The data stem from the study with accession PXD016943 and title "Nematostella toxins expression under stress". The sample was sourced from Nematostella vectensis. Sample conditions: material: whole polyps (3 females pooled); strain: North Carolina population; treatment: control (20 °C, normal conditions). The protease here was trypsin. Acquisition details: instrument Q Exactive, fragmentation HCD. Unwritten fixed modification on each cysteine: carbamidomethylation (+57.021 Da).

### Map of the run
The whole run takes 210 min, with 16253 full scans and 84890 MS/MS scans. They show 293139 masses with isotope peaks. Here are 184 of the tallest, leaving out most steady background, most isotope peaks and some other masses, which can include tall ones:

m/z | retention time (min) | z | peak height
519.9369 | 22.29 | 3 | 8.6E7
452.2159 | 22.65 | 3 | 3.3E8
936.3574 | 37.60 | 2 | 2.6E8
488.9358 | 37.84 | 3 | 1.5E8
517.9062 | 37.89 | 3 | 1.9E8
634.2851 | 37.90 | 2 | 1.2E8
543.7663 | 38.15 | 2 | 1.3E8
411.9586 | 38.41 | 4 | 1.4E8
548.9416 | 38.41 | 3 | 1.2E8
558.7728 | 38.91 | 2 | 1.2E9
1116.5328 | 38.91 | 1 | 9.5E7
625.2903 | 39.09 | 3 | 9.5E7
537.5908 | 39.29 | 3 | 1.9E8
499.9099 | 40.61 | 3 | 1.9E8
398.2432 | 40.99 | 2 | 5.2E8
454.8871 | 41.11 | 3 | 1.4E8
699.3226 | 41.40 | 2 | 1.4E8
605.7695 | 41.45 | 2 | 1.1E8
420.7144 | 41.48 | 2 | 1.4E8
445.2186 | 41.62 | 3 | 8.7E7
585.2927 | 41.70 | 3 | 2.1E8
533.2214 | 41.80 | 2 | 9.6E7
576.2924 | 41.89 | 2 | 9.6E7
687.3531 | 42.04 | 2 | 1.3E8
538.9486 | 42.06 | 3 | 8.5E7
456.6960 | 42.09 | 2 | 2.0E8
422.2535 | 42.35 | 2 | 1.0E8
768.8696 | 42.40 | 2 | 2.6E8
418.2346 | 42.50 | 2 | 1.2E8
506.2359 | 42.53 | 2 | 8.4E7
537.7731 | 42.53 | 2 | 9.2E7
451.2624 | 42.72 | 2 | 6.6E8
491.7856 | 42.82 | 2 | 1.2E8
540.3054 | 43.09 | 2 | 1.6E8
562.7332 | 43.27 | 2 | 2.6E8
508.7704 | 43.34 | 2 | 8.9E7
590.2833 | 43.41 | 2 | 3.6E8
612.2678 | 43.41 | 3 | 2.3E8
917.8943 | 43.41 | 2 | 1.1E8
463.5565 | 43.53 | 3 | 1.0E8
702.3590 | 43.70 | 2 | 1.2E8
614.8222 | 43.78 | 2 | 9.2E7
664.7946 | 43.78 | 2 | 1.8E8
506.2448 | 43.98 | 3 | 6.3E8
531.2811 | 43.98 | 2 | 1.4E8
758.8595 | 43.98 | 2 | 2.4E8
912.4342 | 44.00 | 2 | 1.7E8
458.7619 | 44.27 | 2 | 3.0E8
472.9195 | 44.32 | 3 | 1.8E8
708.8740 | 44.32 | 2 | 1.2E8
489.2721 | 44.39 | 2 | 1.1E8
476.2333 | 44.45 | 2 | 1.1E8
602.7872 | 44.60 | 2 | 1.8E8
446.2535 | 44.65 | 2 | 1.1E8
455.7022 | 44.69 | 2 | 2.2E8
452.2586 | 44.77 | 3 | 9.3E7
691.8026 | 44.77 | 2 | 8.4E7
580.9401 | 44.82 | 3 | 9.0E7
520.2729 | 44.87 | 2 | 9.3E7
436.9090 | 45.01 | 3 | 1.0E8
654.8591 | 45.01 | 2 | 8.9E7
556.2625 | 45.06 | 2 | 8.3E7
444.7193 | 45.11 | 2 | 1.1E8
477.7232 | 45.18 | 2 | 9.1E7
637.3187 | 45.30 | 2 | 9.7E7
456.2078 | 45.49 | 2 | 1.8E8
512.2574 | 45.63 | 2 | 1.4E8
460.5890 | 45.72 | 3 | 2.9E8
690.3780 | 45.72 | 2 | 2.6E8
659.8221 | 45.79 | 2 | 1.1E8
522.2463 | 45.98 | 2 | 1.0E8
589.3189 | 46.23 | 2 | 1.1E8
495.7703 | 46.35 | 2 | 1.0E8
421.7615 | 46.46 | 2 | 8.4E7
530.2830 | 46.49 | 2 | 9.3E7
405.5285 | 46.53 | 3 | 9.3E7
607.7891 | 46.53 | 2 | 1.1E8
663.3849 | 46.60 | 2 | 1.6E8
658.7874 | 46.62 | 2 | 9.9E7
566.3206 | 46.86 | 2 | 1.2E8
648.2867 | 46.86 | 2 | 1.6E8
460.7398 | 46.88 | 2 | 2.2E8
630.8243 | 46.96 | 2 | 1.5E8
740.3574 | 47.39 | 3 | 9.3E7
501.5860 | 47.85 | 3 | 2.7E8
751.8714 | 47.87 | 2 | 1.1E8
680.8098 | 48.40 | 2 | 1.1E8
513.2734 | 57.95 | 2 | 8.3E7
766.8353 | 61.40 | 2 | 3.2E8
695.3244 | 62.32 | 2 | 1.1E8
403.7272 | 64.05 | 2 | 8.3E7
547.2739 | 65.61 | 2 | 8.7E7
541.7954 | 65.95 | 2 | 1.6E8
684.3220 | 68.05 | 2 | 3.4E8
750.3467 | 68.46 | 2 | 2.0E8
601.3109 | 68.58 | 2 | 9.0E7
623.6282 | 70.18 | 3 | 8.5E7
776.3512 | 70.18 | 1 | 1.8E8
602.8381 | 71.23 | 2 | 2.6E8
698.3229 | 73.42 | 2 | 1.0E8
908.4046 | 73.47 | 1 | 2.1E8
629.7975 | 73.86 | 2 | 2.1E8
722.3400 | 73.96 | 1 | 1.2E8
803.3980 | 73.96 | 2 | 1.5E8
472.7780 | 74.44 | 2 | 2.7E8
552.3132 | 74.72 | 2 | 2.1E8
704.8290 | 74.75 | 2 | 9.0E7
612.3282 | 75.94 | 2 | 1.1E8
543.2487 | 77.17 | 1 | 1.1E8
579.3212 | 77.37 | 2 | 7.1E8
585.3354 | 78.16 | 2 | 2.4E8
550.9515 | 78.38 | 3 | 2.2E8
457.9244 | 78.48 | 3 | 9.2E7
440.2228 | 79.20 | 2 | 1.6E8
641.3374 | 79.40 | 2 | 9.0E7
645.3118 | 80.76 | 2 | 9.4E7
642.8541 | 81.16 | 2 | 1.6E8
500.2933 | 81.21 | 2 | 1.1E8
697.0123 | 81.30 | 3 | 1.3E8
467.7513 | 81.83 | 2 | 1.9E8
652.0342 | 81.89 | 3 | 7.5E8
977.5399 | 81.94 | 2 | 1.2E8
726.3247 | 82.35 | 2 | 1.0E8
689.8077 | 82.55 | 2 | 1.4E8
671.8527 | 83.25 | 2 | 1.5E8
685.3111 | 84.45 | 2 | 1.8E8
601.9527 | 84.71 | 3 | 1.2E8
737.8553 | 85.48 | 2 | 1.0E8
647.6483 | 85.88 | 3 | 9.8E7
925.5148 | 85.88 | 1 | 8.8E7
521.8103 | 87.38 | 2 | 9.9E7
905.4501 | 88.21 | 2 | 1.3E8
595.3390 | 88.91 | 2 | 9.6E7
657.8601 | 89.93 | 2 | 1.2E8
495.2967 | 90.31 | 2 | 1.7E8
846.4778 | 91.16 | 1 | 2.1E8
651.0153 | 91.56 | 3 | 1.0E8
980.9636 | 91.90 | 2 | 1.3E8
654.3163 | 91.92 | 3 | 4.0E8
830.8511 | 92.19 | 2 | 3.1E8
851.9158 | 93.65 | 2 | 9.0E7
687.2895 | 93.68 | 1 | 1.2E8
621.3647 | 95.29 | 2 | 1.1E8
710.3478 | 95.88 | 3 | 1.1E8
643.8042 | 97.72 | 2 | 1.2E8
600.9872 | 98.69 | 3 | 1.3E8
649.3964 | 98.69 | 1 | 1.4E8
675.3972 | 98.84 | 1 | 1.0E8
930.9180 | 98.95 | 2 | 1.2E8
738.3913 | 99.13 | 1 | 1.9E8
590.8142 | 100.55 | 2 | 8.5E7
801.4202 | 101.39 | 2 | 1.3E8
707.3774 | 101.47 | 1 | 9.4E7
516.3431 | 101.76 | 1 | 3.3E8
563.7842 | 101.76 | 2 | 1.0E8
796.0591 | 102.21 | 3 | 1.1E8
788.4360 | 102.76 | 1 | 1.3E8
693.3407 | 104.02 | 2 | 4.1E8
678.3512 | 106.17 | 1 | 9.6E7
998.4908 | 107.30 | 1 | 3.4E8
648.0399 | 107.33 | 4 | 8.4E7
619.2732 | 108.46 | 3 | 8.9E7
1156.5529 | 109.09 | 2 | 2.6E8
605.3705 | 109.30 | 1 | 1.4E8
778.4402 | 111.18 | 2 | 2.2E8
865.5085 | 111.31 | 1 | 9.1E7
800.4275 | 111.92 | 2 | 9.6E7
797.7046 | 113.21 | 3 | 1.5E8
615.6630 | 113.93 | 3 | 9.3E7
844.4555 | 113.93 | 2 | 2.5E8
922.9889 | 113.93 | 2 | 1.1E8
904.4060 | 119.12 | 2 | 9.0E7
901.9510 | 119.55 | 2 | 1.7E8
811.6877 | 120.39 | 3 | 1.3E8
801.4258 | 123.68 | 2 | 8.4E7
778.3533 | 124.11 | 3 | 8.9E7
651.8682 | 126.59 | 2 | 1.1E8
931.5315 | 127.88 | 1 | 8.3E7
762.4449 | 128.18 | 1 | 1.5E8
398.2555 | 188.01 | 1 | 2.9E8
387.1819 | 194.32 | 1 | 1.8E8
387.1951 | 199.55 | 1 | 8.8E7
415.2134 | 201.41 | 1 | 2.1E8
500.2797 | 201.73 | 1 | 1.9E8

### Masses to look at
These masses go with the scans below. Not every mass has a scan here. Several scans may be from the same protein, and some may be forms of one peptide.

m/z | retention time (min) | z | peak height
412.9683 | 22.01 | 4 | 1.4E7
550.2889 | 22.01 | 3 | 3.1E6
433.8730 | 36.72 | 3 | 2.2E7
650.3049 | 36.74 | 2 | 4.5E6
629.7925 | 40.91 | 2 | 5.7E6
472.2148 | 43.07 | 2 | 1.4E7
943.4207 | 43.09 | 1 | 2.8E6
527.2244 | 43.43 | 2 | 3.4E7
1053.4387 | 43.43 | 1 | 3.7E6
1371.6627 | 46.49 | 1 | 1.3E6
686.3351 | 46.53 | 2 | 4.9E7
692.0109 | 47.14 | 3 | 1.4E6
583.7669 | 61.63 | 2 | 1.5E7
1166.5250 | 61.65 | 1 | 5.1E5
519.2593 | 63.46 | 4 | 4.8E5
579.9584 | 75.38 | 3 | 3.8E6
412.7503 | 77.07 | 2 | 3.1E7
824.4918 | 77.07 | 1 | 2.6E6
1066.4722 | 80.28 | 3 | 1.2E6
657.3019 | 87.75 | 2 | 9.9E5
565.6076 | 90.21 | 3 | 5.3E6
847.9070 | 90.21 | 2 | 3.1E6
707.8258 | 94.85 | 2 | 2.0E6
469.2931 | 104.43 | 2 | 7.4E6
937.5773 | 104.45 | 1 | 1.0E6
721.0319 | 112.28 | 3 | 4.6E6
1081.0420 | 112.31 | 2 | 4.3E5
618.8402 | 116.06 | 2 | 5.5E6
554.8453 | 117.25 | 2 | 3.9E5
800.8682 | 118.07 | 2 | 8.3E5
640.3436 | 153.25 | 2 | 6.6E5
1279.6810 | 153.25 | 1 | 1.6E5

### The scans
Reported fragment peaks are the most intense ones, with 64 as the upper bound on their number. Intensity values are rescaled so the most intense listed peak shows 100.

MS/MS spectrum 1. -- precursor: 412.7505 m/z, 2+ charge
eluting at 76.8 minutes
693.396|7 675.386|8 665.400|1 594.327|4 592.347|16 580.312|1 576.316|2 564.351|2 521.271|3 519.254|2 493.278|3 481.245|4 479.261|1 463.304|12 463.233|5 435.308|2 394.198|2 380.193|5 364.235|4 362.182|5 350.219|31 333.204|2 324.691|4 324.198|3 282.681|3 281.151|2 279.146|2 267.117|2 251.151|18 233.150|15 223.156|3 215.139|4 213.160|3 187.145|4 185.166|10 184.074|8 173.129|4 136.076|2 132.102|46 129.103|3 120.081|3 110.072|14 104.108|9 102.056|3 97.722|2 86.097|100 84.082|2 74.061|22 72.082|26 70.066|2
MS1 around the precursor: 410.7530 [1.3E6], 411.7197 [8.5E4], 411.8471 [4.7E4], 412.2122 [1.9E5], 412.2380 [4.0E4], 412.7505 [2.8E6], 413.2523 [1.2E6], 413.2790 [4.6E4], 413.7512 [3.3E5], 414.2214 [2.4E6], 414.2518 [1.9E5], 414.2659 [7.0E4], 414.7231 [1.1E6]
Likeliest peptide: VIHLETL (0.95)
Source protein: Uncharacterized protein (NEMVEDRAFT_v1g243058, A7S5T2)
Identified fragments: 72.082 V immonium; 74.061 T immonium; 86.097 L/I immonium; 102.056 E immonium; 110.072 H immonium; 132.102 y1; 185.166 a2; 213.160 b2; 215.139 y2-H2O; 223.156 int. IH-CO; 233.150 y2; 251.151 int. IH; 350.219 b3; 362.182 int. HLE-H2O; 364.235 int. IHL; 380.193 int. HLE; 435.308 a4; 463.304 b4; 481.245 int. HLET; 493.278 int. IHLE; 564.351 a5; 592.347 b5; 594.327 y5-H2O; 665.400 a6; 675.386 b6-H2O; 693.396 b6

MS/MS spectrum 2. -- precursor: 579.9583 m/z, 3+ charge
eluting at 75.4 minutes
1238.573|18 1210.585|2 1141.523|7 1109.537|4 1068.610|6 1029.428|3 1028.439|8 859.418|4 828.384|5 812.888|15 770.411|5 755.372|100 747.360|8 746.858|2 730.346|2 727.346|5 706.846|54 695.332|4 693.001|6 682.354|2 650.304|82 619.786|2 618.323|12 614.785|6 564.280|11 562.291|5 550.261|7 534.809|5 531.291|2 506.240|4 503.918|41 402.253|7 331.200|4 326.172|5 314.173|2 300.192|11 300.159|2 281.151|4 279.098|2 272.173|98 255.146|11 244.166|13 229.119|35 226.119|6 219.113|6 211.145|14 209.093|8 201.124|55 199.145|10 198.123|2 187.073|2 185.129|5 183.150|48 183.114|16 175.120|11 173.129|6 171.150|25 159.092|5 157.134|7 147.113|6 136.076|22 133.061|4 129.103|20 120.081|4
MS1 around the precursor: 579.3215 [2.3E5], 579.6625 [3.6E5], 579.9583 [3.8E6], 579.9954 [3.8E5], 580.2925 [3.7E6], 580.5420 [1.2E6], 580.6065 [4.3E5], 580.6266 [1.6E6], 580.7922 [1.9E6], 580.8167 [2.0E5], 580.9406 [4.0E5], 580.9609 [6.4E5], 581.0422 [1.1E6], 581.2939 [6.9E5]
Likeliest peptide: IDPLAERDTYYEPR (0.99)
Source protein: Uncharacterized protein (NEMVEDRAFT_v1g243058, A7S5T2)
Identified fragments: 136.076 Y immonium; 157.134 int. LA-CO; 175.120 y1; 183.150 int. PL-CO; 185.129 int. LA; 201.124 a2; 211.145 int. PL; 229.119 b2; 255.146 y2-NH3; 272.173 y2; 314.173 int. LAE; 326.172 b3; 503.918 y12+++; 550.261 y8++; 564.280 y4; 614.785 y9++; 650.304 y10++; 682.354 int. PLAERD; 706.846 y11++; 727.346 y5; 746.858 y12-NH3++; 755.372 y12++; 812.888 y13++; 828.384 y6

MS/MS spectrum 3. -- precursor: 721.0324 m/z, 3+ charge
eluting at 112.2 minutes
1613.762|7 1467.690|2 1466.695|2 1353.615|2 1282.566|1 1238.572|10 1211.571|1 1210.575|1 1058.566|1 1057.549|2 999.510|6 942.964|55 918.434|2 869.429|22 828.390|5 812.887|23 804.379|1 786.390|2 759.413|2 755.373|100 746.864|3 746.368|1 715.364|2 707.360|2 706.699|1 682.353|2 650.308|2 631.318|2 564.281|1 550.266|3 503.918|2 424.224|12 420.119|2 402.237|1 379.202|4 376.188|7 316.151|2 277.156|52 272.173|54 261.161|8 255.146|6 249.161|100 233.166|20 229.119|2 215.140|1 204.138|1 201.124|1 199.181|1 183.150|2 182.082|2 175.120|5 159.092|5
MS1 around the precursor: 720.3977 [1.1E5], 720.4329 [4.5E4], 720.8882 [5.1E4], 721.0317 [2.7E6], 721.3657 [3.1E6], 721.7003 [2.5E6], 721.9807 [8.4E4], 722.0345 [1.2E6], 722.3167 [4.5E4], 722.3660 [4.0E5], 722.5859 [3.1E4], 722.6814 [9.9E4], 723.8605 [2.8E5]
Compared with scan 2, the neutral mass is about 423.22 Da heavier. Shared peaks include that scan's y1, y2, y4, y6, y8++, y10++, y12++ and y13++.
Likeliest peptide: YLFIDPLAERDTYYEPR (0.99)
Source protein: Uncharacterized protein (NEMVEDRAFT_v1g243058, A7S5T2)
Identified fragments: 175.120 y1; 201.124 int. ID-CO; 229.119 int. ID; 233.166 int. LF-CO; 249.161 a2; 255.146 y2-NH3; 261.161 int. LF; 272.173 y2; 277.156 b2; 376.188 int. FID; 424.224 b3; 550.266 y8++; 564.281 y4; 650.308 y10++; 682.353 int. PLAERD; 746.368 y12-H2O++; 746.864 y12-NH3++; 755.373 y12++; 804.379 y13-NH3++; 812.887 y13++; 828.390 y6; 869.429 y14++; 942.964 y15++; 999.510 y16++; 1282.566 y10-NH3

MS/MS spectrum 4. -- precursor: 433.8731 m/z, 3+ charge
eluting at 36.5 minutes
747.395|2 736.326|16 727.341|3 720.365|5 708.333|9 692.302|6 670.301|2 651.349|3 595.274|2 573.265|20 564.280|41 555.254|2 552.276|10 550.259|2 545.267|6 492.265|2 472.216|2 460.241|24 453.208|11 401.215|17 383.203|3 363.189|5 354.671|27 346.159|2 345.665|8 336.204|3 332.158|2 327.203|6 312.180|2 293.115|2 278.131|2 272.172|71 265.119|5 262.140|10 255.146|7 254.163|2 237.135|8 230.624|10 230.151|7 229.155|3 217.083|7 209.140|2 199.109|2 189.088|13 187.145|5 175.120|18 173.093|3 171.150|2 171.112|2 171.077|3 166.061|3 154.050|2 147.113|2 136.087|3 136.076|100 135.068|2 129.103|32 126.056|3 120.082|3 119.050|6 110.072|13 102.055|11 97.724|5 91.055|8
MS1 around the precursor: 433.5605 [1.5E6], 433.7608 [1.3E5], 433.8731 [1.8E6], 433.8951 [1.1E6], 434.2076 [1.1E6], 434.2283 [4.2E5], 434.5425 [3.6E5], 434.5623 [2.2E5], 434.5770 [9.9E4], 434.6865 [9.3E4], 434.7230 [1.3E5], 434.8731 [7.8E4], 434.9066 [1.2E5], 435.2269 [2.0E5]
Compared with scan 2, the neutral mass is about 438.26 Da lighter. Recurring here: scan 2's y1, y2, y4, y5 and y8++.
Likeliest peptide: AERDTYYEPR (0.99)
Source protein: Uncharacterized protein (NEMVEDRAFT_v1g243058, A7S5T2)
Identified fragments: 102.055 E immonium; 136.076 Y immonium; 173.093 a2; 175.120 y1; 189.088 int. DT-CO; 217.083 int. DT; 254.163 y2-H2O; 255.146 y2-NH3; 265.119 int. TY; 272.172 y2; 278.131 b5-H2O++; 293.115 int. YE; 383.203 y3-H2O; 401.215 y3; 472.216 b4; 545.267 a5; 550.259 y8++; 555.254 b5-H2O; 564.280 y4; 573.265 b5; 708.333 a6; 727.341 y5; 736.326 b6

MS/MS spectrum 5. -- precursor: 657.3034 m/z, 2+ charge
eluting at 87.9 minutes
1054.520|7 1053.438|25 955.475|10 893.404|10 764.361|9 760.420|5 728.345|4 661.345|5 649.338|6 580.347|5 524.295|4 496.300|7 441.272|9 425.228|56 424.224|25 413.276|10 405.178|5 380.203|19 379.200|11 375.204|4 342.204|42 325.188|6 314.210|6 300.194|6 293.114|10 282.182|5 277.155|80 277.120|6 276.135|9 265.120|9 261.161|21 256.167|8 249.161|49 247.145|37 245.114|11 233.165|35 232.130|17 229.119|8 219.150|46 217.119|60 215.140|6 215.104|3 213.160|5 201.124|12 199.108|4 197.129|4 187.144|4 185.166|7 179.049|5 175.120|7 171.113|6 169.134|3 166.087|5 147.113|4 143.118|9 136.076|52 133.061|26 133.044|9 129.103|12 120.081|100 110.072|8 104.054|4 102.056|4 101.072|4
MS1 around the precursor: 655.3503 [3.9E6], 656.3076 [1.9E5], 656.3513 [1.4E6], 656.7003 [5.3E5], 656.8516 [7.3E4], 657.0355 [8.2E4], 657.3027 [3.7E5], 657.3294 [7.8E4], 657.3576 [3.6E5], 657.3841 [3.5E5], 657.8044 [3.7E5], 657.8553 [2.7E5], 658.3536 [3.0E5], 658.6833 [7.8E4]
Likeliest peptide: FLCEDLTMER (0.70); or another sequence or form (0.30)
Source protein: Uncharacterized protein (NEMVEDRAFT_v1g243058, A7S5T2), if the peptide is right
Identified fragments: 102.056 E immonium; 104.054 M immonium; 120.081 F immonium; 133.044 C(cam) immonium; 175.120 y1; 233.165 a2; 261.161 b2; 649.338 y5; 764.361 y6; 893.404 y7; 1053.438 y8

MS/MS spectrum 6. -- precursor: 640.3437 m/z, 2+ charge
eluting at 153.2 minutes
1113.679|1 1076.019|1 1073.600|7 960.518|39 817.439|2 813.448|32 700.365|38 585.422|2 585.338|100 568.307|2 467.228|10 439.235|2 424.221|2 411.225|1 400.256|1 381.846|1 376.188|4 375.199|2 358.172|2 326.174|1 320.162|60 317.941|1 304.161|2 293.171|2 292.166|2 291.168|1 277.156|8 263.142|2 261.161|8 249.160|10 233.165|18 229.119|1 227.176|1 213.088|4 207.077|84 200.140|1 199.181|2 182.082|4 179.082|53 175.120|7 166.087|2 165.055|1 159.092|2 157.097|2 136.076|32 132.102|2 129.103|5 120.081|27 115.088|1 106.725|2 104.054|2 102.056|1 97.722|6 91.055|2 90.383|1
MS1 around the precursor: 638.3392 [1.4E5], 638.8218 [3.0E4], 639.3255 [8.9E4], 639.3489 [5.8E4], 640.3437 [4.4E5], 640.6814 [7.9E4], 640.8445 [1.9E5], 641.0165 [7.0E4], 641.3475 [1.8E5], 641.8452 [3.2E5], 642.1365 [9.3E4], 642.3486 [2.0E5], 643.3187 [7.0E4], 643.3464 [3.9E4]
Likeliest peptide: [Carbamyl]-YLFIDPLAER (0.90)
Source protein: Uncharacterized protein (NEMVEDRAFT_v1g243058, A7S5T2)
Identified fragments: 102.056 E immonium; 120.081 F immonium; 136.076 Y immonium; 175.120 y1; 179.082 a1; 207.077 b1; 213.088 int. DP; 229.119 int. ID; 233.165 int. LF-CO; 261.161 int. LF; 292.166 a2; 293.171 y5++; 304.161 y2; 320.162 b2; 326.174 int. IDP; 358.172 y3-NH3; 375.199 y3; 376.188 int. FID; 411.225 int. PLAE; 439.235 a3; 467.228 b3; 568.307 y5-NH3; 585.338 y5; 700.365 y6; 813.448 y7; 960.518 y8; 1073.600 y9

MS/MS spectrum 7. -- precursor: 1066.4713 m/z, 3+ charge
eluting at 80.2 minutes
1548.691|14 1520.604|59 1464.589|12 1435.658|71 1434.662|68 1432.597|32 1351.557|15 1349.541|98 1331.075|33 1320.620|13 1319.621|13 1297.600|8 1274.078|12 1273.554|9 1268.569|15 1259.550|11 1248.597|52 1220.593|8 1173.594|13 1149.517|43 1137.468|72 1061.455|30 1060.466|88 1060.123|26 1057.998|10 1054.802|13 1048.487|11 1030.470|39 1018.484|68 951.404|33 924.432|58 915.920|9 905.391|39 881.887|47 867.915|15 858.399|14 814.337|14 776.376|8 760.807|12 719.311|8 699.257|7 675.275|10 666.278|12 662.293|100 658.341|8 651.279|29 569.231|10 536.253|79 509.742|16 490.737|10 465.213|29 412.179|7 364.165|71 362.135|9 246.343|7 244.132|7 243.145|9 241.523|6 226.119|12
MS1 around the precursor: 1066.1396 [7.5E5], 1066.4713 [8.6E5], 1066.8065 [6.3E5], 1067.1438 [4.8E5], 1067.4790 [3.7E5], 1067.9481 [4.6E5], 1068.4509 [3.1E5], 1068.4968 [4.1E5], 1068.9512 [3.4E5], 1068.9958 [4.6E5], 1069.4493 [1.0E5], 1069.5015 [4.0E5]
Likeliest peptide: RFENDGWLMVADNKGNPDGEHYDATCGK at M+1 (0.99)
Source protein: Uncharacterized protein (NEMVEDRAFT_v1g243058, A7S5T2)
Identified fragments: 243.145 int. NK; 364.165 y3; 465.213 y4; 509.742 b8++; 536.253 y5; 569.231 y10++; 651.279 y6; 662.293 b5; 666.278 y12-H2O++; 675.275 y12++; 719.311 b6; 760.807 y14++; 814.337 y7; 858.399 b15-H2O++; 881.887 y16++; 905.391 b7; 915.920 b16-NH3++; 924.432 b16++; 951.404 y8; 1018.484 b8; 1030.470 b18++; 1060.123 prec-H2O+++; 1060.466 prec-NH3+++; 1137.468 y10; 1149.517 b9; 1220.593 a10; 1248.597 b10; 1259.550 y23-NH3++; 1273.554 b22++; 1319.621 b11; 1320.620 b11 isotope; 1331.075 b23++; 1349.541 y12; 1434.662 b12; 1435.658 b12 isotope; 1520.604 y14; 1548.691 b13

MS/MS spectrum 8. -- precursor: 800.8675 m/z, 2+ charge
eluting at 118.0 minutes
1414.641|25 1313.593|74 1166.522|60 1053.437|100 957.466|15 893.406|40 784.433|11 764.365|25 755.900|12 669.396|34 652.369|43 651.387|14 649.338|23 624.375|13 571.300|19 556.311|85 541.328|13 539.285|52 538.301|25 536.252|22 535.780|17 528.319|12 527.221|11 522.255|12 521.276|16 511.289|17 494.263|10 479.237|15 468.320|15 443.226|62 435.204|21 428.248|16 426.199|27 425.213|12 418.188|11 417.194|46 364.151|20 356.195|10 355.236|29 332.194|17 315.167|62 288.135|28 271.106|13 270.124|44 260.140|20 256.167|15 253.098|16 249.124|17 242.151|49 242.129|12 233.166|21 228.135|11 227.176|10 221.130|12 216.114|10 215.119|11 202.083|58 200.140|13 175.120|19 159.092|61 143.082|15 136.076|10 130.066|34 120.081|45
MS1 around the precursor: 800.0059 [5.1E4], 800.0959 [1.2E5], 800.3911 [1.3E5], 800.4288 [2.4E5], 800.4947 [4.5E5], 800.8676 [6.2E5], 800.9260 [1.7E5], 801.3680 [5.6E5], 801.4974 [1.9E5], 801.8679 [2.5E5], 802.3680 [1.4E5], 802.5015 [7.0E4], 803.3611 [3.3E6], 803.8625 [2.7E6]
Likeliest peptide: WTFLCEDLTMER (0.99)
Source protein: Uncharacterized protein (NEMVEDRAFT_v1g243058, A7S5T2)
Identified fragments: 120.081 F immonium; 159.092 W immonium; 175.120 y1; 260.140 a2; 270.124 b2-H2O; 288.135 b2; 417.194 b3-H2O; 435.204 b3; 527.221 y8++; 536.252 y4; 649.338 y5; 764.365 y6; 893.406 y7; 1053.437 y8; 1166.522 b9; 1313.593 y10; 1414.641 y11

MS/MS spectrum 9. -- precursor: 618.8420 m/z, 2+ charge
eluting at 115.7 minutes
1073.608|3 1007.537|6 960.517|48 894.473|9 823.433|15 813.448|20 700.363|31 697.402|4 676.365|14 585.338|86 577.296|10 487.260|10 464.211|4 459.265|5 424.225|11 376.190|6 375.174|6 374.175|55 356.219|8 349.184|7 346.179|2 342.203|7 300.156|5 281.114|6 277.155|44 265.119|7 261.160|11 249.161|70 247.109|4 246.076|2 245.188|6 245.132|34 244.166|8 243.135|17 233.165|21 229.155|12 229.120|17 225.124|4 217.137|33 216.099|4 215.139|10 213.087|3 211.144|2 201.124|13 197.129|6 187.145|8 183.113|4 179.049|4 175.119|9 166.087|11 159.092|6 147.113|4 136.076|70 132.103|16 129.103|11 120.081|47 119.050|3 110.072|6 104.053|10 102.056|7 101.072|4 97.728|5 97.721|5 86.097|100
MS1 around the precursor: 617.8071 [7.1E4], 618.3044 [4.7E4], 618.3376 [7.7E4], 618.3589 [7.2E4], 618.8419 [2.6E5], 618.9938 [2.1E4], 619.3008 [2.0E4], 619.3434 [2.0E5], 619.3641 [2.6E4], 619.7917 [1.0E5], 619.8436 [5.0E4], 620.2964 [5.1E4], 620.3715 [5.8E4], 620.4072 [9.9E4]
Against scan 6, this peptide measures about 43.00 Da lighter. The peaks in common include scan 6's y1, y5, y6, y7, y8 and y9. Shifted by that mass: scan 6's b2 to 277.155, b3 to 424.225.
Likeliest peptide: YLFIDPLAER (0.98)
Source protein: Uncharacterized protein (NEMVEDRAFT_v1g243058, A7S5T2)
Identified fragments: 86.097 L/I immonium; 102.056 E immonium; 120.081 F immonium; 136.076 Y immonium; 175.119 y1; 201.124 int. ID-CO; 211.144 int. PL; 213.087 int. DP; 229.120 int. ID; 233.165 int. LF-CO; 249.161 a2; 261.160 int. LF; 277.155 b2; 376.190 int. FID; 424.225 b3; 585.338 y5; 700.363 y6; 813.448 y7; 960.517 y8; 1073.608 y9

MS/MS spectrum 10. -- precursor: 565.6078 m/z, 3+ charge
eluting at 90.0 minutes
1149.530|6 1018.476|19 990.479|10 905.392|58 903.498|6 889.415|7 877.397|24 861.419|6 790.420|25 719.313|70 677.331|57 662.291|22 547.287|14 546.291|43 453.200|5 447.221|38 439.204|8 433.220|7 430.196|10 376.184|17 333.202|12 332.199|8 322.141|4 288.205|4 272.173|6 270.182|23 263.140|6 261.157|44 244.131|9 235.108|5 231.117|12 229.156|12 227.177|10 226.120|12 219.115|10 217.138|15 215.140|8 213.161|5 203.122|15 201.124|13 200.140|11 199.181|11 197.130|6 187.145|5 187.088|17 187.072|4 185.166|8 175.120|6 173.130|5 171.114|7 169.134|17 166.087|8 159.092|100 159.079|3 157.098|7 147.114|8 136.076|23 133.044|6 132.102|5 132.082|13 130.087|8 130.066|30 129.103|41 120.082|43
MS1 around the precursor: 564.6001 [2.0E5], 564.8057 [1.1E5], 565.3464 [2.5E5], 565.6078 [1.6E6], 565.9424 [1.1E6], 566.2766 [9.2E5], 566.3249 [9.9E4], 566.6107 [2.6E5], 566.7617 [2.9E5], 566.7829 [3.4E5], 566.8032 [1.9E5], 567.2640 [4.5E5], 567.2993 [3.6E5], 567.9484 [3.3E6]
Likeliest peptide: RFENDGWLMVADNK (0.99)
Source protein: Uncharacterized protein (NEMVEDRAFT_v1g243058, A7S5T2)
Identified fragments: 120.082 F immonium; 129.103 y1-H2O; 130.087 y1-NH3; 147.114 y1; 159.079 int. AD-CO; 159.092 W immonium; 171.114 int. VA; 187.072 int. AD; 203.122 int. MV-CO; 231.117 int. MV; 244.131 y2-NH3; 261.157 y2; 376.184 y3; 430.196 y4-NH3; 433.220 b3; 447.221 y4; 453.200 b7++; 546.291 y5; 662.291 b5; 677.331 y6; 719.313 b6; 790.420 y7; 877.397 a7; 905.392 b7; 990.479 a8; 1018.476 b8

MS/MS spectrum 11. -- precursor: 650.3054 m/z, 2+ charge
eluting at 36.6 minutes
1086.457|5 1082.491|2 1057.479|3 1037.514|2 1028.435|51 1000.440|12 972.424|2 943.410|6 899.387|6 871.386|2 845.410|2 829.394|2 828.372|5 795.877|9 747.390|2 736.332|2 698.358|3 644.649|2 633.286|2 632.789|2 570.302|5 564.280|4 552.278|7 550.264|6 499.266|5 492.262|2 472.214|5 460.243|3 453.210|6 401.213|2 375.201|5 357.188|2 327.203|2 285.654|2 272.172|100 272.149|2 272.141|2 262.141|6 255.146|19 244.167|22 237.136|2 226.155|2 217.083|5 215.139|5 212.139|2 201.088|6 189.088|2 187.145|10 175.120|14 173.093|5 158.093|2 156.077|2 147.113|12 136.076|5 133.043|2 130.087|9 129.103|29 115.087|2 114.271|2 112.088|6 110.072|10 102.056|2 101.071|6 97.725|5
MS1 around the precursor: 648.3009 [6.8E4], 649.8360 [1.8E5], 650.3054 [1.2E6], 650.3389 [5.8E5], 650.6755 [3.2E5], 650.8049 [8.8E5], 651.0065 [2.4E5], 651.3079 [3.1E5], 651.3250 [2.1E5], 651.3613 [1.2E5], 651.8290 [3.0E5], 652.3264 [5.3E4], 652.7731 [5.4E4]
The same neutral mass as scan 4, in a different charge state and at about the same time. Recurring here: that scan's b4, b6, y1, y2, y3, y4 and y8++.
Likeliest peptide: AERDTYYEPR (0.99)
Source protein: Uncharacterized protein (NEMVEDRAFT_v1g243058, A7S5T2)
Identified fragments: 102.056 E immonium; 112.088 R-NH3 immonium; 136.076 Y immonium; 158.093 y1-NH3; 173.093 a2; 175.120 y1; 189.088 int. DT-CO; 201.088 b2; 217.083 int. DT; 255.146 y2-NH3; 272.172 y2; 357.188 b3; 401.213 y3; 472.214 b4; 550.264 y8++; 564.280 y4; 736.332 b6; 899.387 b7; 943.410 y7; 1000.440 a8; 1028.435 b8; 1082.491 y8-NH3

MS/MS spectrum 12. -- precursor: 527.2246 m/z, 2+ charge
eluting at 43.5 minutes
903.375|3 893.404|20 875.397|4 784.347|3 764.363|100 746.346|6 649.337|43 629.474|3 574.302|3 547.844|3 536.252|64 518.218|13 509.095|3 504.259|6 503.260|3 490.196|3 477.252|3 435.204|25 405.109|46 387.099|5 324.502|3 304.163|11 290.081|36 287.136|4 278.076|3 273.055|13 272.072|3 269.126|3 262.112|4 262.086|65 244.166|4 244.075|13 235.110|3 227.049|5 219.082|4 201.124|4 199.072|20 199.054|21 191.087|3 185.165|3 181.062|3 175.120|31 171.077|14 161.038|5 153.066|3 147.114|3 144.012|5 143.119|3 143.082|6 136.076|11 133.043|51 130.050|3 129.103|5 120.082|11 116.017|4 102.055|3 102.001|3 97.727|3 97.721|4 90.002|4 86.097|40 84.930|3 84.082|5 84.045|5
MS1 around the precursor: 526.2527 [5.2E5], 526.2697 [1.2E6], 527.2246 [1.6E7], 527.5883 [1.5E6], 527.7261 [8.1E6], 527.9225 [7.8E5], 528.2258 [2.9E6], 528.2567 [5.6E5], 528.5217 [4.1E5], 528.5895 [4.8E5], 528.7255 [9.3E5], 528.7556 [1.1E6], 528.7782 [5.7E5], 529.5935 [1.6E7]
Compared with scan 8, this peptide measures about 547.29 Da lighter. The peaks in common include scan 8's y1, y4, y5, y6 and y7.
Likeliest peptide: CEDLTMER (0.99)
Source protein: Uncharacterized protein (NEMVEDRAFT_v1g243058, A7S5T2)
Identified fragments: 84.045 E-H2O immonium; 86.097 L/I immonium; 102.055 E immonium; 133.043 a1; 175.120 y1; 262.086 a2; 272.072 b2-H2O; 287.136 y2-NH3; 290.081 b2; 304.163 y2; 387.099 b3-H2O; 405.109 b3; 435.204 y3; 518.218 prec-H2O++; 536.252 y4; 649.337 y5; 746.346 y6-H2O; 764.363 y6; 875.397 y7-H2O; 893.404 y7

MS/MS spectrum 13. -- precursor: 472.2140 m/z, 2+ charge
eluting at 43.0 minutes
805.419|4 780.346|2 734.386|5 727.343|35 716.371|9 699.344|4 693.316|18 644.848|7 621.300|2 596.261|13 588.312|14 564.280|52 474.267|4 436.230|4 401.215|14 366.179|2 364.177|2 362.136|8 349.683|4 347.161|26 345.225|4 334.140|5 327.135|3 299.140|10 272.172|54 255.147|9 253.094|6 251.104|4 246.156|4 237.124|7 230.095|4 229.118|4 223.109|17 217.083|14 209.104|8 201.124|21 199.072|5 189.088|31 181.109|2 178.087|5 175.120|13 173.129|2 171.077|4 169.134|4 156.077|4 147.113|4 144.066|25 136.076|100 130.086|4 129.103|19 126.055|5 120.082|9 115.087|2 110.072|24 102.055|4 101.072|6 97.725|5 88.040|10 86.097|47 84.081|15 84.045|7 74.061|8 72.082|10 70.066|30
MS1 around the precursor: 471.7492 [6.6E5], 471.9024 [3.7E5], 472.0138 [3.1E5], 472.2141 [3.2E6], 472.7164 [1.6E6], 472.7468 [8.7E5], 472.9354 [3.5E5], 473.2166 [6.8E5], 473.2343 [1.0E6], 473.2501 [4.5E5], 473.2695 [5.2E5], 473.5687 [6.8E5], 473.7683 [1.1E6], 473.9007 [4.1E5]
Against scan 11, this peptide measures about 356.18 Da lighter. The peaks in common include that scan's y1, y2, y3 and y4.
Likeliest peptide: DTYYEPR (0.98)
Source protein: Uncharacterized protein (NEMVEDRAFT_v1g243058, A7S5T2)
Identified fragments: 70.066 P immonium; 74.061 T immonium; 84.045 E-H2O immonium; 88.040 a1; 102.055 E immonium; 136.076 Y immonium; 175.120 y1; 189.088 a2; 199.072 b2-H2O; 217.083 b2; 255.147 y2-NH3; 272.172 y2; 299.140 int. YY-CO; 327.135 int. YY; 362.136 b3-H2O; 364.177 y5++; 401.215 y3; 564.280 y4; 727.343 y5

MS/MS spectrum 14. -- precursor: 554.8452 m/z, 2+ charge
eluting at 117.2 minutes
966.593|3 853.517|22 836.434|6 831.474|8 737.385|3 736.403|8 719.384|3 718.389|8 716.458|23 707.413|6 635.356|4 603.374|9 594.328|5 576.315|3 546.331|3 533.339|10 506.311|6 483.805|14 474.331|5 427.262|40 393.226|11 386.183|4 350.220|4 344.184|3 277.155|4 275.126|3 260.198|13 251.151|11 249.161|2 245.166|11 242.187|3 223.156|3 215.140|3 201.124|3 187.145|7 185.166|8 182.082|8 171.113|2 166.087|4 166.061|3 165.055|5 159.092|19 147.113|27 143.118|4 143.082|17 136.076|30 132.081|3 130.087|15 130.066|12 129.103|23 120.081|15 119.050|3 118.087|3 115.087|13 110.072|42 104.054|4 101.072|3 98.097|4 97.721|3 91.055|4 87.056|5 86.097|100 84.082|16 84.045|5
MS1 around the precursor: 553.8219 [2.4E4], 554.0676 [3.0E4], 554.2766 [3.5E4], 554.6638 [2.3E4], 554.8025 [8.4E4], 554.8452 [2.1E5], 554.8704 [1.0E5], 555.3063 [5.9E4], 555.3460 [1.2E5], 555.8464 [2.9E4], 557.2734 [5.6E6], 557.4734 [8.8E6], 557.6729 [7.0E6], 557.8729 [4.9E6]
Likeliest peptide: [Carbamyl]-VIHLETLLK (0.90)
Source protein: Uncharacterized protein (NEMVEDRAFT_v1g243058, A7S5T2)
Identified fragments: 84.045 E-H2O immonium; 84.082 K-NH3 immonium; 86.097 L/I immonium; 110.072 H immonium; 115.087 a1; 129.103 y1-H2O; 130.087 y1-NH3; 143.082 b1; 147.113 y1; 187.145 int. TL-CO; 215.140 int. TL; 223.156 int. IH-CO; 242.187 y2-H2O; 251.151 int. IH; 260.198 y2; 344.184 int. LET; 350.220 y6-NH3++; 393.226 b3; 427.262 y7++; 474.331 y4; 483.805 y8++; 506.311 b4; 546.331 prec-NH3++; 603.374 y5; 635.356 b5; 716.458 y6; 718.389 b6-H2O; 736.403 b6; 831.474 b7-H2O; 853.517 y7; 966.593 y8

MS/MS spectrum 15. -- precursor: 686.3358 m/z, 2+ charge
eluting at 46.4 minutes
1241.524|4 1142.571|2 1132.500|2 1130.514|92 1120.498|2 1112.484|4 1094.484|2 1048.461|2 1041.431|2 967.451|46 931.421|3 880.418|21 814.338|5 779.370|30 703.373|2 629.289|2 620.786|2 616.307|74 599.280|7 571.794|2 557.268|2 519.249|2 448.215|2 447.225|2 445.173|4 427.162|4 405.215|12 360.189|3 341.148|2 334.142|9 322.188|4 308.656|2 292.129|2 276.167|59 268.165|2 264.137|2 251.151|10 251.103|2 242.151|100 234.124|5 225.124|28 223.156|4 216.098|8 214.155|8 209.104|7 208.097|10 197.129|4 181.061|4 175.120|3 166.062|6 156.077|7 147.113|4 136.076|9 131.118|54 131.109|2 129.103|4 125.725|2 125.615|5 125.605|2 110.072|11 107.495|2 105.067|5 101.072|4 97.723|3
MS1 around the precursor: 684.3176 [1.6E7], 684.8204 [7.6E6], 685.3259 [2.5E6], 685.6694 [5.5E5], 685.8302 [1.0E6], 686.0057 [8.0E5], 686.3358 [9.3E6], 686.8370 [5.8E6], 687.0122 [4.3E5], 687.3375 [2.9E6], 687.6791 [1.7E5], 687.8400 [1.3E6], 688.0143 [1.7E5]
Likeliest peptide: LQYSTYPAGDTR (0.99)
Source protein: Uncharacterized protein (NEMVEDRAFT_v1g243058, A7S5T2)
Identified fragments: 101.072 Q immonium; 136.076 Y immonium; 175.120 y1; 214.155 a2; 225.124 b2-NH3; 242.151 b2; 251.103 int. YS; 264.137 int. QY-CO; 276.167 y2; 292.129 int. QY; 308.656 y6++; 341.148 int. PAGD; 405.215 b3; 448.215 y4; 519.249 y5; 599.280 y6-NH3; 616.307 y6; 620.786 y11-H2O++; 779.370 y7; 880.418 y8; 967.451 y9; 1130.514 y10

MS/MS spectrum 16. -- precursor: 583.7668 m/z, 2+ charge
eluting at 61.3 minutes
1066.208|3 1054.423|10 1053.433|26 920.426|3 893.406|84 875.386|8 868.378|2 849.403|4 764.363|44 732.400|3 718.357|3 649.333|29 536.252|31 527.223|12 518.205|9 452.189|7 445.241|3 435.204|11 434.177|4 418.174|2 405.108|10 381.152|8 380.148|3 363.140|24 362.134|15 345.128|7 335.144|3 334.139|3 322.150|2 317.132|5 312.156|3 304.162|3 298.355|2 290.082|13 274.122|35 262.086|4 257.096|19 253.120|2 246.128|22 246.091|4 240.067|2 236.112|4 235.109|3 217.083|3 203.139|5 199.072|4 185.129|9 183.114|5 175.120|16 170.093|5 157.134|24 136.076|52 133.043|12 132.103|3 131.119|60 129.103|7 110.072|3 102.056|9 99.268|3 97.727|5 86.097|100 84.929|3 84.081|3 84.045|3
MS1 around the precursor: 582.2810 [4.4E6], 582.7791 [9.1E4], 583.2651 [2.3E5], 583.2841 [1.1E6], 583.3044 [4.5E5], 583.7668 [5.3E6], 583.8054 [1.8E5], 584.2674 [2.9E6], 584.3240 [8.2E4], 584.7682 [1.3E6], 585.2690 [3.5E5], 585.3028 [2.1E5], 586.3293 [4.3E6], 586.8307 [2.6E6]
Compared with scan 12, the neutral mass is about 113.08 Da heavier. Shared peaks include scan 12's y1, y2, y3, y4, y5, y6 and y7.
Likeliest peptide: LCEDLTMER (0.99)
Source protein: Uncharacterized protein (NEMVEDRAFT_v1g243058, A7S5T2)
Identified fragments: 84.045 E-H2O immonium; 86.097 L/I immonium; 102.056 E immonium; 133.043 C(cam) immonium; 175.120 y1; 246.128 a2; 262.086 int. CE-CO; 274.122 b2; 290.082 int. CE; 304.162 y2; 405.108 int. CED; 418.174 y3-NH3; 435.204 y3; 527.223 y8++; 536.252 y4; 649.333 y5; 764.363 y6; 893.406 y7; 1053.433 y8

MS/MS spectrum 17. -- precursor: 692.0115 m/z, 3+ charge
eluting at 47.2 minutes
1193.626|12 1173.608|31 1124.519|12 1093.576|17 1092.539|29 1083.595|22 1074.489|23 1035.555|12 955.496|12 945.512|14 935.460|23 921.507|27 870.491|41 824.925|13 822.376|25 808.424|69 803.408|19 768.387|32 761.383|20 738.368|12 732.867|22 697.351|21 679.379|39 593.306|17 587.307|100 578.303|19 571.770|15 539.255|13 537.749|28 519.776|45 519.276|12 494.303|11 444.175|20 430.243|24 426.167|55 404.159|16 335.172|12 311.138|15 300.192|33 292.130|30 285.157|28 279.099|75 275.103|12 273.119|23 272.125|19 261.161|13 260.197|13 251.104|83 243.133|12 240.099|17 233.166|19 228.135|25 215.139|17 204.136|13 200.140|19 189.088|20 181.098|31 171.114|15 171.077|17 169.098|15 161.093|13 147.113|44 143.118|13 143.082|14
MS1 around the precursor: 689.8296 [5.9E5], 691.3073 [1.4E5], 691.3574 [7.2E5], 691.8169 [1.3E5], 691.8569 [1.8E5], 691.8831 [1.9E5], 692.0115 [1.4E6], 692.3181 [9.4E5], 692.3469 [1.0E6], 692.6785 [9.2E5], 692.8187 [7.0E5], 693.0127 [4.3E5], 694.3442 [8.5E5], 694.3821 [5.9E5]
Likeliest peptide: DYFLAAGYPPDHDKHTVK (0.90)
Source protein: Uncharacterized protein (NEMVEDRAFT_v1g243058, A7S5T2)
Identified fragments: 147.113 y1; 251.104 a2; 279.099 b2; 292.130 int. AGY; 426.167 b3; 539.255 b4; 578.303 y10-H2O++; 587.307 y10++; 697.351 y12++; 732.867 y13++; 768.387 y14++; 824.925 y15++; 1173.608 y10

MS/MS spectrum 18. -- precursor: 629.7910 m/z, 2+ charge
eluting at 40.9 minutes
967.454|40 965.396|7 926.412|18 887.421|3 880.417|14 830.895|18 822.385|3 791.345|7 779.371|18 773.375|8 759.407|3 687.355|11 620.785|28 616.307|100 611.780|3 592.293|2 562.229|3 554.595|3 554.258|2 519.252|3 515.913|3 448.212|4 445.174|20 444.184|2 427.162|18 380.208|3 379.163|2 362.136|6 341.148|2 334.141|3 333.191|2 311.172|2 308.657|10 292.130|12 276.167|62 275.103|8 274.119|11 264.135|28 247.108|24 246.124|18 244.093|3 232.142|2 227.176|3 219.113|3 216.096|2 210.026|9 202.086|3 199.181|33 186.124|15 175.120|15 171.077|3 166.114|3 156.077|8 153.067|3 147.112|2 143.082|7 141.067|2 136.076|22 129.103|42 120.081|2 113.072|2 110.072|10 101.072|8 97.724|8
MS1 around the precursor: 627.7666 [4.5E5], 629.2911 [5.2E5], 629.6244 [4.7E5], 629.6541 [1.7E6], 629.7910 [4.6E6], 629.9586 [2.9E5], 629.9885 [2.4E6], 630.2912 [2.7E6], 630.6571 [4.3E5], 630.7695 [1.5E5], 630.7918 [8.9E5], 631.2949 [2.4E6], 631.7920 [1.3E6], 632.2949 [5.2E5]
Compared with scan 15, this peptide measures about 113.09 Da lighter. Recurring here: that scan's y2, y4, y5, y6, y6++, y7, y8 and y9. Moved by the same mass: that scan's b3 to 292.130 (b2 here).
Likeliest peptide: QYSTYPAGDTR (0.99)
Source protein: Uncharacterized protein (NEMVEDRAFT_v1g243058, A7S5T2)
Identified fragments: 101.072 a1; 136.076 Y immonium; 175.120 y1; 244.093 int. AGD; 264.135 a2; 274.119 b2-H2O; 275.103 b2-NH3; 276.167 y2; 292.130 b2; 308.657 y6++; 341.148 int. PAGD; 362.136 b3-NH3; 379.163 b3; 448.212 y4; 519.252 y5; 616.307 y6; 620.785 prec-H2O++; 779.371 y7; 880.417 y8; 965.396 b9-H2O; 967.454 y9

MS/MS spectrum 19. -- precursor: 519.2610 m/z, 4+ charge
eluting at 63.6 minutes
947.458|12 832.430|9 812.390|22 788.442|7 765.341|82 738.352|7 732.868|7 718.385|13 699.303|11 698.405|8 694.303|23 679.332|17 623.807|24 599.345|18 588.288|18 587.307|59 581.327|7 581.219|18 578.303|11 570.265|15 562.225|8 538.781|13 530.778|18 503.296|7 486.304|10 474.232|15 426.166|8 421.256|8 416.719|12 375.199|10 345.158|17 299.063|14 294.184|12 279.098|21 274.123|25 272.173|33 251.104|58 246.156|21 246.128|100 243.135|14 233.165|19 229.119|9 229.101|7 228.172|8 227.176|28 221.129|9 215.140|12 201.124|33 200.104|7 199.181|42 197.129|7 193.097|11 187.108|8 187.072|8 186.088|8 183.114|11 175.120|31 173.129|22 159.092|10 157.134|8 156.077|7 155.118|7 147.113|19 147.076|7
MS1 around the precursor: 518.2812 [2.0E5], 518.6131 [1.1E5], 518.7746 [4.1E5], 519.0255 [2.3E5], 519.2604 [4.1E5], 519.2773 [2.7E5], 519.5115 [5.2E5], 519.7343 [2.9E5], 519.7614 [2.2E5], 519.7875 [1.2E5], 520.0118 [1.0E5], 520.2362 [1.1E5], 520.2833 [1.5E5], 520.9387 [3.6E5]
Same neutral mass as scan 17, at another charge, but 16 min later. Shared peaks include scan 17's b2, b3, y1, y10++ and y13++.
Likeliest peptide: DYFLAAGYPPDHDKHTVK (0.90)
Source protein: Uncharacterized protein (NEMVEDRAFT_v1g243058, A7S5T2)
Identified fragments: 147.113 y1; 228.172 y2-H2O; 251.104 a2; 279.098 b2; 426.166 b3; 538.781 y9++; 578.303 y10-H2O++; 587.307 y10++; 732.868 y13++; 738.352 b7

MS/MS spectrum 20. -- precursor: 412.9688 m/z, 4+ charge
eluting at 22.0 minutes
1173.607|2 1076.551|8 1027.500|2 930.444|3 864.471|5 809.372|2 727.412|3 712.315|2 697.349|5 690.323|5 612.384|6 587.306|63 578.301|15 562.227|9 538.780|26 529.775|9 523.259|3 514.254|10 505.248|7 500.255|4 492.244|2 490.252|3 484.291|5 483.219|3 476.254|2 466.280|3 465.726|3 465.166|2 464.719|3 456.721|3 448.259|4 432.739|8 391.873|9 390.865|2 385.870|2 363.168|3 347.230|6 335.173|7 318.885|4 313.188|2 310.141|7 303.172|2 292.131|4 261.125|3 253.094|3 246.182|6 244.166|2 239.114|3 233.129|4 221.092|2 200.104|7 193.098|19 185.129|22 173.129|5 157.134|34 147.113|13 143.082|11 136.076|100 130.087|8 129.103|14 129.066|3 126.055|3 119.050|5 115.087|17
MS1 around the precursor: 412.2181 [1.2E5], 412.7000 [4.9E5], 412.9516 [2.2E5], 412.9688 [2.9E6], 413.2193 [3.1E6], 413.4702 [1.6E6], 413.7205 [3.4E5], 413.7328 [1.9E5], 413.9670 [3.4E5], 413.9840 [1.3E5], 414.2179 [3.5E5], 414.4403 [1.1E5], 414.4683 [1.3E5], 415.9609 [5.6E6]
Against scan 17, the neutral mass is about 425.17 Da lighter. The peaks in common include that scan's y1, y10, y10++ and y12++.
Likeliest peptide: LAAGYPPDHDKHTVK (0.99)
Source protein: Uncharacterized protein (NEMVEDRAFT_v1g243058, A7S5T2)
Identified fragments: 115.087 int. AA-CO; 129.066 int. AG; 129.103 y1-H2O; 130.087 y1-NH3; 136.076 Y immonium; 143.082 int. AA; 147.113 y1; 157.134 a2; 185.129 b2; 193.098 int. GY-CO; 200.104 int. AAG; 221.092 int. GY; 233.129 int. YP-CO; 239.114 int. HT; 246.182 y2; 253.094 int. DH; 261.125 int. YP; 292.131 int. AGY; 310.141 int. PPD; 313.188 b4; 347.230 y3; 363.168 int. AAGY; 391.873 y10+++; 432.739 y7++; 448.259 a5; 466.280 y4-H2O; 476.254 b5; 484.291 y4; 490.252 y8++; 529.775 y9-H2O++; 538.780 y9++; 562.227 int. PPDHD; 578.301 y10-H2O++; 587.306 y10++; 612.384 y5; 690.323 int. PPDHDK; 697.349 y12++; 727.412 y6; 864.471 y7; 1076.551 y9; 1173.607 y10

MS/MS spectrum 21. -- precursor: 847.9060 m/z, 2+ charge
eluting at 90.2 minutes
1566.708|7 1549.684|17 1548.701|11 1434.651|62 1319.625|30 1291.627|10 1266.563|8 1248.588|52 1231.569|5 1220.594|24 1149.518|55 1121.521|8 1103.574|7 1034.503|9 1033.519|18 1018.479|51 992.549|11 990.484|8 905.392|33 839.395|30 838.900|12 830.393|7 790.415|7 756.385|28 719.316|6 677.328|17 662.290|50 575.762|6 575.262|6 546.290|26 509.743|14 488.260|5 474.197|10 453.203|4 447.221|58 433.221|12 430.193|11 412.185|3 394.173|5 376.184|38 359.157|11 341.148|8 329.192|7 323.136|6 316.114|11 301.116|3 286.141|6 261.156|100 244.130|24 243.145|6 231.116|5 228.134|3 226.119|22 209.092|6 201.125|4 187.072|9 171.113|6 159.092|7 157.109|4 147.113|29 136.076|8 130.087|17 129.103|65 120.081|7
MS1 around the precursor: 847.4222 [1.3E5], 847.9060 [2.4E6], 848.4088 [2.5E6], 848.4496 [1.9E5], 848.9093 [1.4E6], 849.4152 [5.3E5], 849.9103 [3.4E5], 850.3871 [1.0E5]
Same neutral mass as scan 10, at another charge and at about the same time. Recurring here: that scan's b8, y1, y2, y3, y4, y5, y6 and y7.
Likeliest peptide: RFENDGWLMVADNK (0.99)
Source protein: Uncharacterized protein (NEMVEDRAFT_v1g243058, A7S5T2)
Identified fragments: 120.081 F immonium; 129.103 y1-H2O; 130.087 y1-NH3; 147.113 y1; 159.092 W immonium; 171.113 int. VA; 187.072 int. AD; 231.116 int. MV; 243.145 y2-H2O; 244.130 y2-NH3; 261.156 y2; 286.141 int. VAD; 301.116 int. ADN; 359.157 y3-NH3; 376.184 y3; 430.193 y4-NH3; 433.221 b3; 447.221 y4; 453.203 b7++; 509.743 b8++; 546.290 y5; 575.262 b9++; 575.762 b9++ isotope; 662.290 b5; 677.328 y6; 719.316 b6; 790.415 y7; 838.900 prec-H2O++; 839.395 prec-NH3++; 905.392 b7; 990.484 a8; 1018.479 b8; 1033.519 y9; 1121.521 a9; 1149.518 b9; 1220.594 a10; 1231.569 b10-NH3; 1248.588 b10; 1291.627 a11; 1319.625 b11; 1434.651 b12; 1548.701 b13

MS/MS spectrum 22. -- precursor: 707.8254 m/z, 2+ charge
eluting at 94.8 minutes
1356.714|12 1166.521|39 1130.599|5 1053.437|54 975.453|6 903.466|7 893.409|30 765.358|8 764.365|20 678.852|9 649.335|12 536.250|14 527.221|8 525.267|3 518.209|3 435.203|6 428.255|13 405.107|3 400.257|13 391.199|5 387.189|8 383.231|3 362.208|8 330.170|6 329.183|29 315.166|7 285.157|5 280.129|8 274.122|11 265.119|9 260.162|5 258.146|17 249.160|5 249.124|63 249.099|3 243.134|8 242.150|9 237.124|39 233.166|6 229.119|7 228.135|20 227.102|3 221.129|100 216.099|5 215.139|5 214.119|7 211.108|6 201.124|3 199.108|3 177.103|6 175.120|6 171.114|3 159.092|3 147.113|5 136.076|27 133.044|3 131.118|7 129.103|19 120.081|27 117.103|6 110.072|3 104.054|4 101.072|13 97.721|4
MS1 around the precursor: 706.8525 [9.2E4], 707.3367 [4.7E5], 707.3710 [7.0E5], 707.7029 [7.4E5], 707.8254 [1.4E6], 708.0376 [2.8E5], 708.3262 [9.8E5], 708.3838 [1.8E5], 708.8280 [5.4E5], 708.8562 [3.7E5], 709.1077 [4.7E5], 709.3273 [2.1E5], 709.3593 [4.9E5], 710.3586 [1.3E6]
Against scan 8, the neutral mass is about 186.08 Da lighter. Recurring here: that scan's y1, y4, y5, y6, y7, y8 and y8++. Moved by the same mass: that scan's b3 to 249.124 (b2 here).
Likeliest peptide: TFLCEDLTMER (0.99)
Source protein: Uncharacterized protein (NEMVEDRAFT_v1g243058, A7S5T2)
Identified fragments: 104.054 M immonium; 120.081 F immonium; 133.044 C(cam) immonium; 175.120 y1; 201.124 int. DL-CO; 215.139 int. LT; 221.129 a2; 229.119 int. DL; 249.124 b2; 274.122 int. LC; 362.208 b3; 405.107 int. CED; 435.203 y3; 527.221 y8++; 536.250 y4; 649.335 y5; 764.365 y6; 893.409 y7; 1053.437 y8; 1166.521 y9

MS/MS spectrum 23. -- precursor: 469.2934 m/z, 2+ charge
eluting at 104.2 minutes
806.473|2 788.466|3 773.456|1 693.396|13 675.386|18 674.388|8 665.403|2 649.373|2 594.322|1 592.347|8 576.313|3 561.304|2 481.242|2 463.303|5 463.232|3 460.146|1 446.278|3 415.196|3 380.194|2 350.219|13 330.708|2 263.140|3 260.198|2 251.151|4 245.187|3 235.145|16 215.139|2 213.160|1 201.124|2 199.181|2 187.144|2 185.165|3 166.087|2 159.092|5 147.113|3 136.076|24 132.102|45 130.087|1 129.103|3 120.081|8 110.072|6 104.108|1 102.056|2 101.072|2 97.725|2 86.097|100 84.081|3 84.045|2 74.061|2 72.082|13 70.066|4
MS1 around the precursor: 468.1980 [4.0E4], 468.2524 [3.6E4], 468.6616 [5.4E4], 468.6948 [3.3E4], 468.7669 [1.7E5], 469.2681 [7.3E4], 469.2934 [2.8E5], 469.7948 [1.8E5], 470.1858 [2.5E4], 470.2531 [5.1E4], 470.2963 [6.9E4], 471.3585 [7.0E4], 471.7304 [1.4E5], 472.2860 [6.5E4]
Relative to scan 1, the neutral mass is about 113.09 Da heavier. Shared peaks include scan 1's b2, b3, b4, b5, b6 and y1.
Likeliest peptide: VIHLETLL (0.99)
Source protein: Uncharacterized protein (NEMVEDRAFT_v1g243058, A7S5T2)
Identified fragments: 72.082 V immonium; 74.061 T immonium; 84.045 E-H2O immonium; 86.097 L/I immonium; 102.056 E immonium; 110.072 H immonium; 132.102 y1; 185.165 a2; 187.144 int. TL-CO; 213.160 b2; 215.139 int. TL; 245.187 y2; 251.151 int. IH; 350.219 b3; 380.194 int. HLE; 463.303 b4; 481.242 int. HLET; 592.347 b5; 665.403 a6; 675.386 b6-H2O; 693.396 b6; 788.466 b7-H2O; 806.473 b7

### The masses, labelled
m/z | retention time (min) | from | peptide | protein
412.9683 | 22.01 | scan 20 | LAAGYPPDHDKHTVK | Uncharacterized protein (A7S5T2)
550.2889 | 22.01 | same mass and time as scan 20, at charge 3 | LAAGYPPDHDKHTVK | Uncharacterized protein (A7S5T2)
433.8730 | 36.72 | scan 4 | AERDTYYEPR | Uncharacterized protein (A7S5T2)
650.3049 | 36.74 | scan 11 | AERDTYYEPR | Uncharacterized protein (A7S5T2)
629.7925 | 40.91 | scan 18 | QYSTYPAGDTR | Uncharacterized protein (A7S5T2)
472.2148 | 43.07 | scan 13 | DTYYEPR | Uncharacterized protein (A7S5T2)
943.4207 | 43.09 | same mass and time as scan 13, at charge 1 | DTYYEPR | Uncharacterized protein (A7S5T2)
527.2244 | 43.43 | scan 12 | CEDLTMER | Uncharacterized protein (A7S5T2)
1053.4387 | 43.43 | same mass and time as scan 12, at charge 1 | CEDLTMER | Uncharacterized protein (A7S5T2)
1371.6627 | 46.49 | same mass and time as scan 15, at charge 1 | LQYSTYPAGDTR | Uncharacterized protein (A7S5T2)
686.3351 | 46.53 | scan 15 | LQYSTYPAGDTR | Uncharacterized protein (A7S5T2)
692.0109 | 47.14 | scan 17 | DYFLAAGYPPDHDKHTVK | Uncharacterized protein (A7S5T2)
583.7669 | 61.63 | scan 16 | LCEDLTMER | Uncharacterized protein (A7S5T2)
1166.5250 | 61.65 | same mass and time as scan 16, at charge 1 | LCEDLTMER | Uncharacterized protein (A7S5T2)
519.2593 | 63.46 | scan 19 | DYFLAAGYPPDHDKHTVK | Uncharacterized protein (A7S5T2)
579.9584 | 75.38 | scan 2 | IDPLAERDTYYEPR | Uncharacterized protein (A7S5T2)
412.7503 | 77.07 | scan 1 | VIHLETL | Uncharacterized protein (A7S5T2)
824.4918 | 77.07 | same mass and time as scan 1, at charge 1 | VIHLETL | Uncharacterized protein (A7S5T2)
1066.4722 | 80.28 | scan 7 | RFENDGWLMVADNKGNPDGEHYDATCGK at M+1 | Uncharacterized protein (A7S5T2)
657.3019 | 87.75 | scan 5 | FLCEDLTMER (uncertain) | Uncharacterized protein (A7S5T2), if the peptide is right
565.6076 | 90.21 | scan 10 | RFENDGWLMVADNK | Uncharacterized protein (A7S5T2)
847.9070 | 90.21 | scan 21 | RFENDGWLMVADNK | Uncharacterized protein (A7S5T2)
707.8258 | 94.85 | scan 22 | TFLCEDLTMER | Uncharacterized protein (A7S5T2)
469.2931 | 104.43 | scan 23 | VIHLETLL | Uncharacterized protein (A7S5T2)
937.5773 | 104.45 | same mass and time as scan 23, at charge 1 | VIHLETLL | Uncharacterized protein (A7S5T2)
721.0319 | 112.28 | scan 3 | YLFIDPLAERDTYYEPR | Uncharacterized protein (A7S5T2)
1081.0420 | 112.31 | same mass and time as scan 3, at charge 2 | YLFIDPLAERDTYYEPR | Uncharacterized protein (A7S5T2)
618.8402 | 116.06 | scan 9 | YLFIDPLAER | Uncharacterized protein (A7S5T2)
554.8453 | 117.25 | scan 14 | [Carbamyl]-VIHLETLLK | Uncharacterized protein (A7S5T2)
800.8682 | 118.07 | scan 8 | WTFLCEDLTMER | Uncharacterized protein (A7S5T2)
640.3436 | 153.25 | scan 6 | [Carbamyl]-YLFIDPLAER | Uncharacterized protein (A7S5T2)
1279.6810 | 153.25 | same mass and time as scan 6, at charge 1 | [Carbamyl]-YLFIDPLAER | Uncharacterized protein (A7S5T2)

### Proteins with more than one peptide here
- Scans 1, 2, 3, 4, 6, 7, 8, 9, 10, 11, 12, 13, 14, 15, 16, 17, 18, 19, 20, 21, 22 and 23: 18 peptides of Uncharacterized protein (NEMVEDRAFT_v1g243058, A7S5T2). These scans cover residues 33-41, 59-75, 96-125, 128-139 and 146-173 of its 329 residues. Scan 5 may belong here too.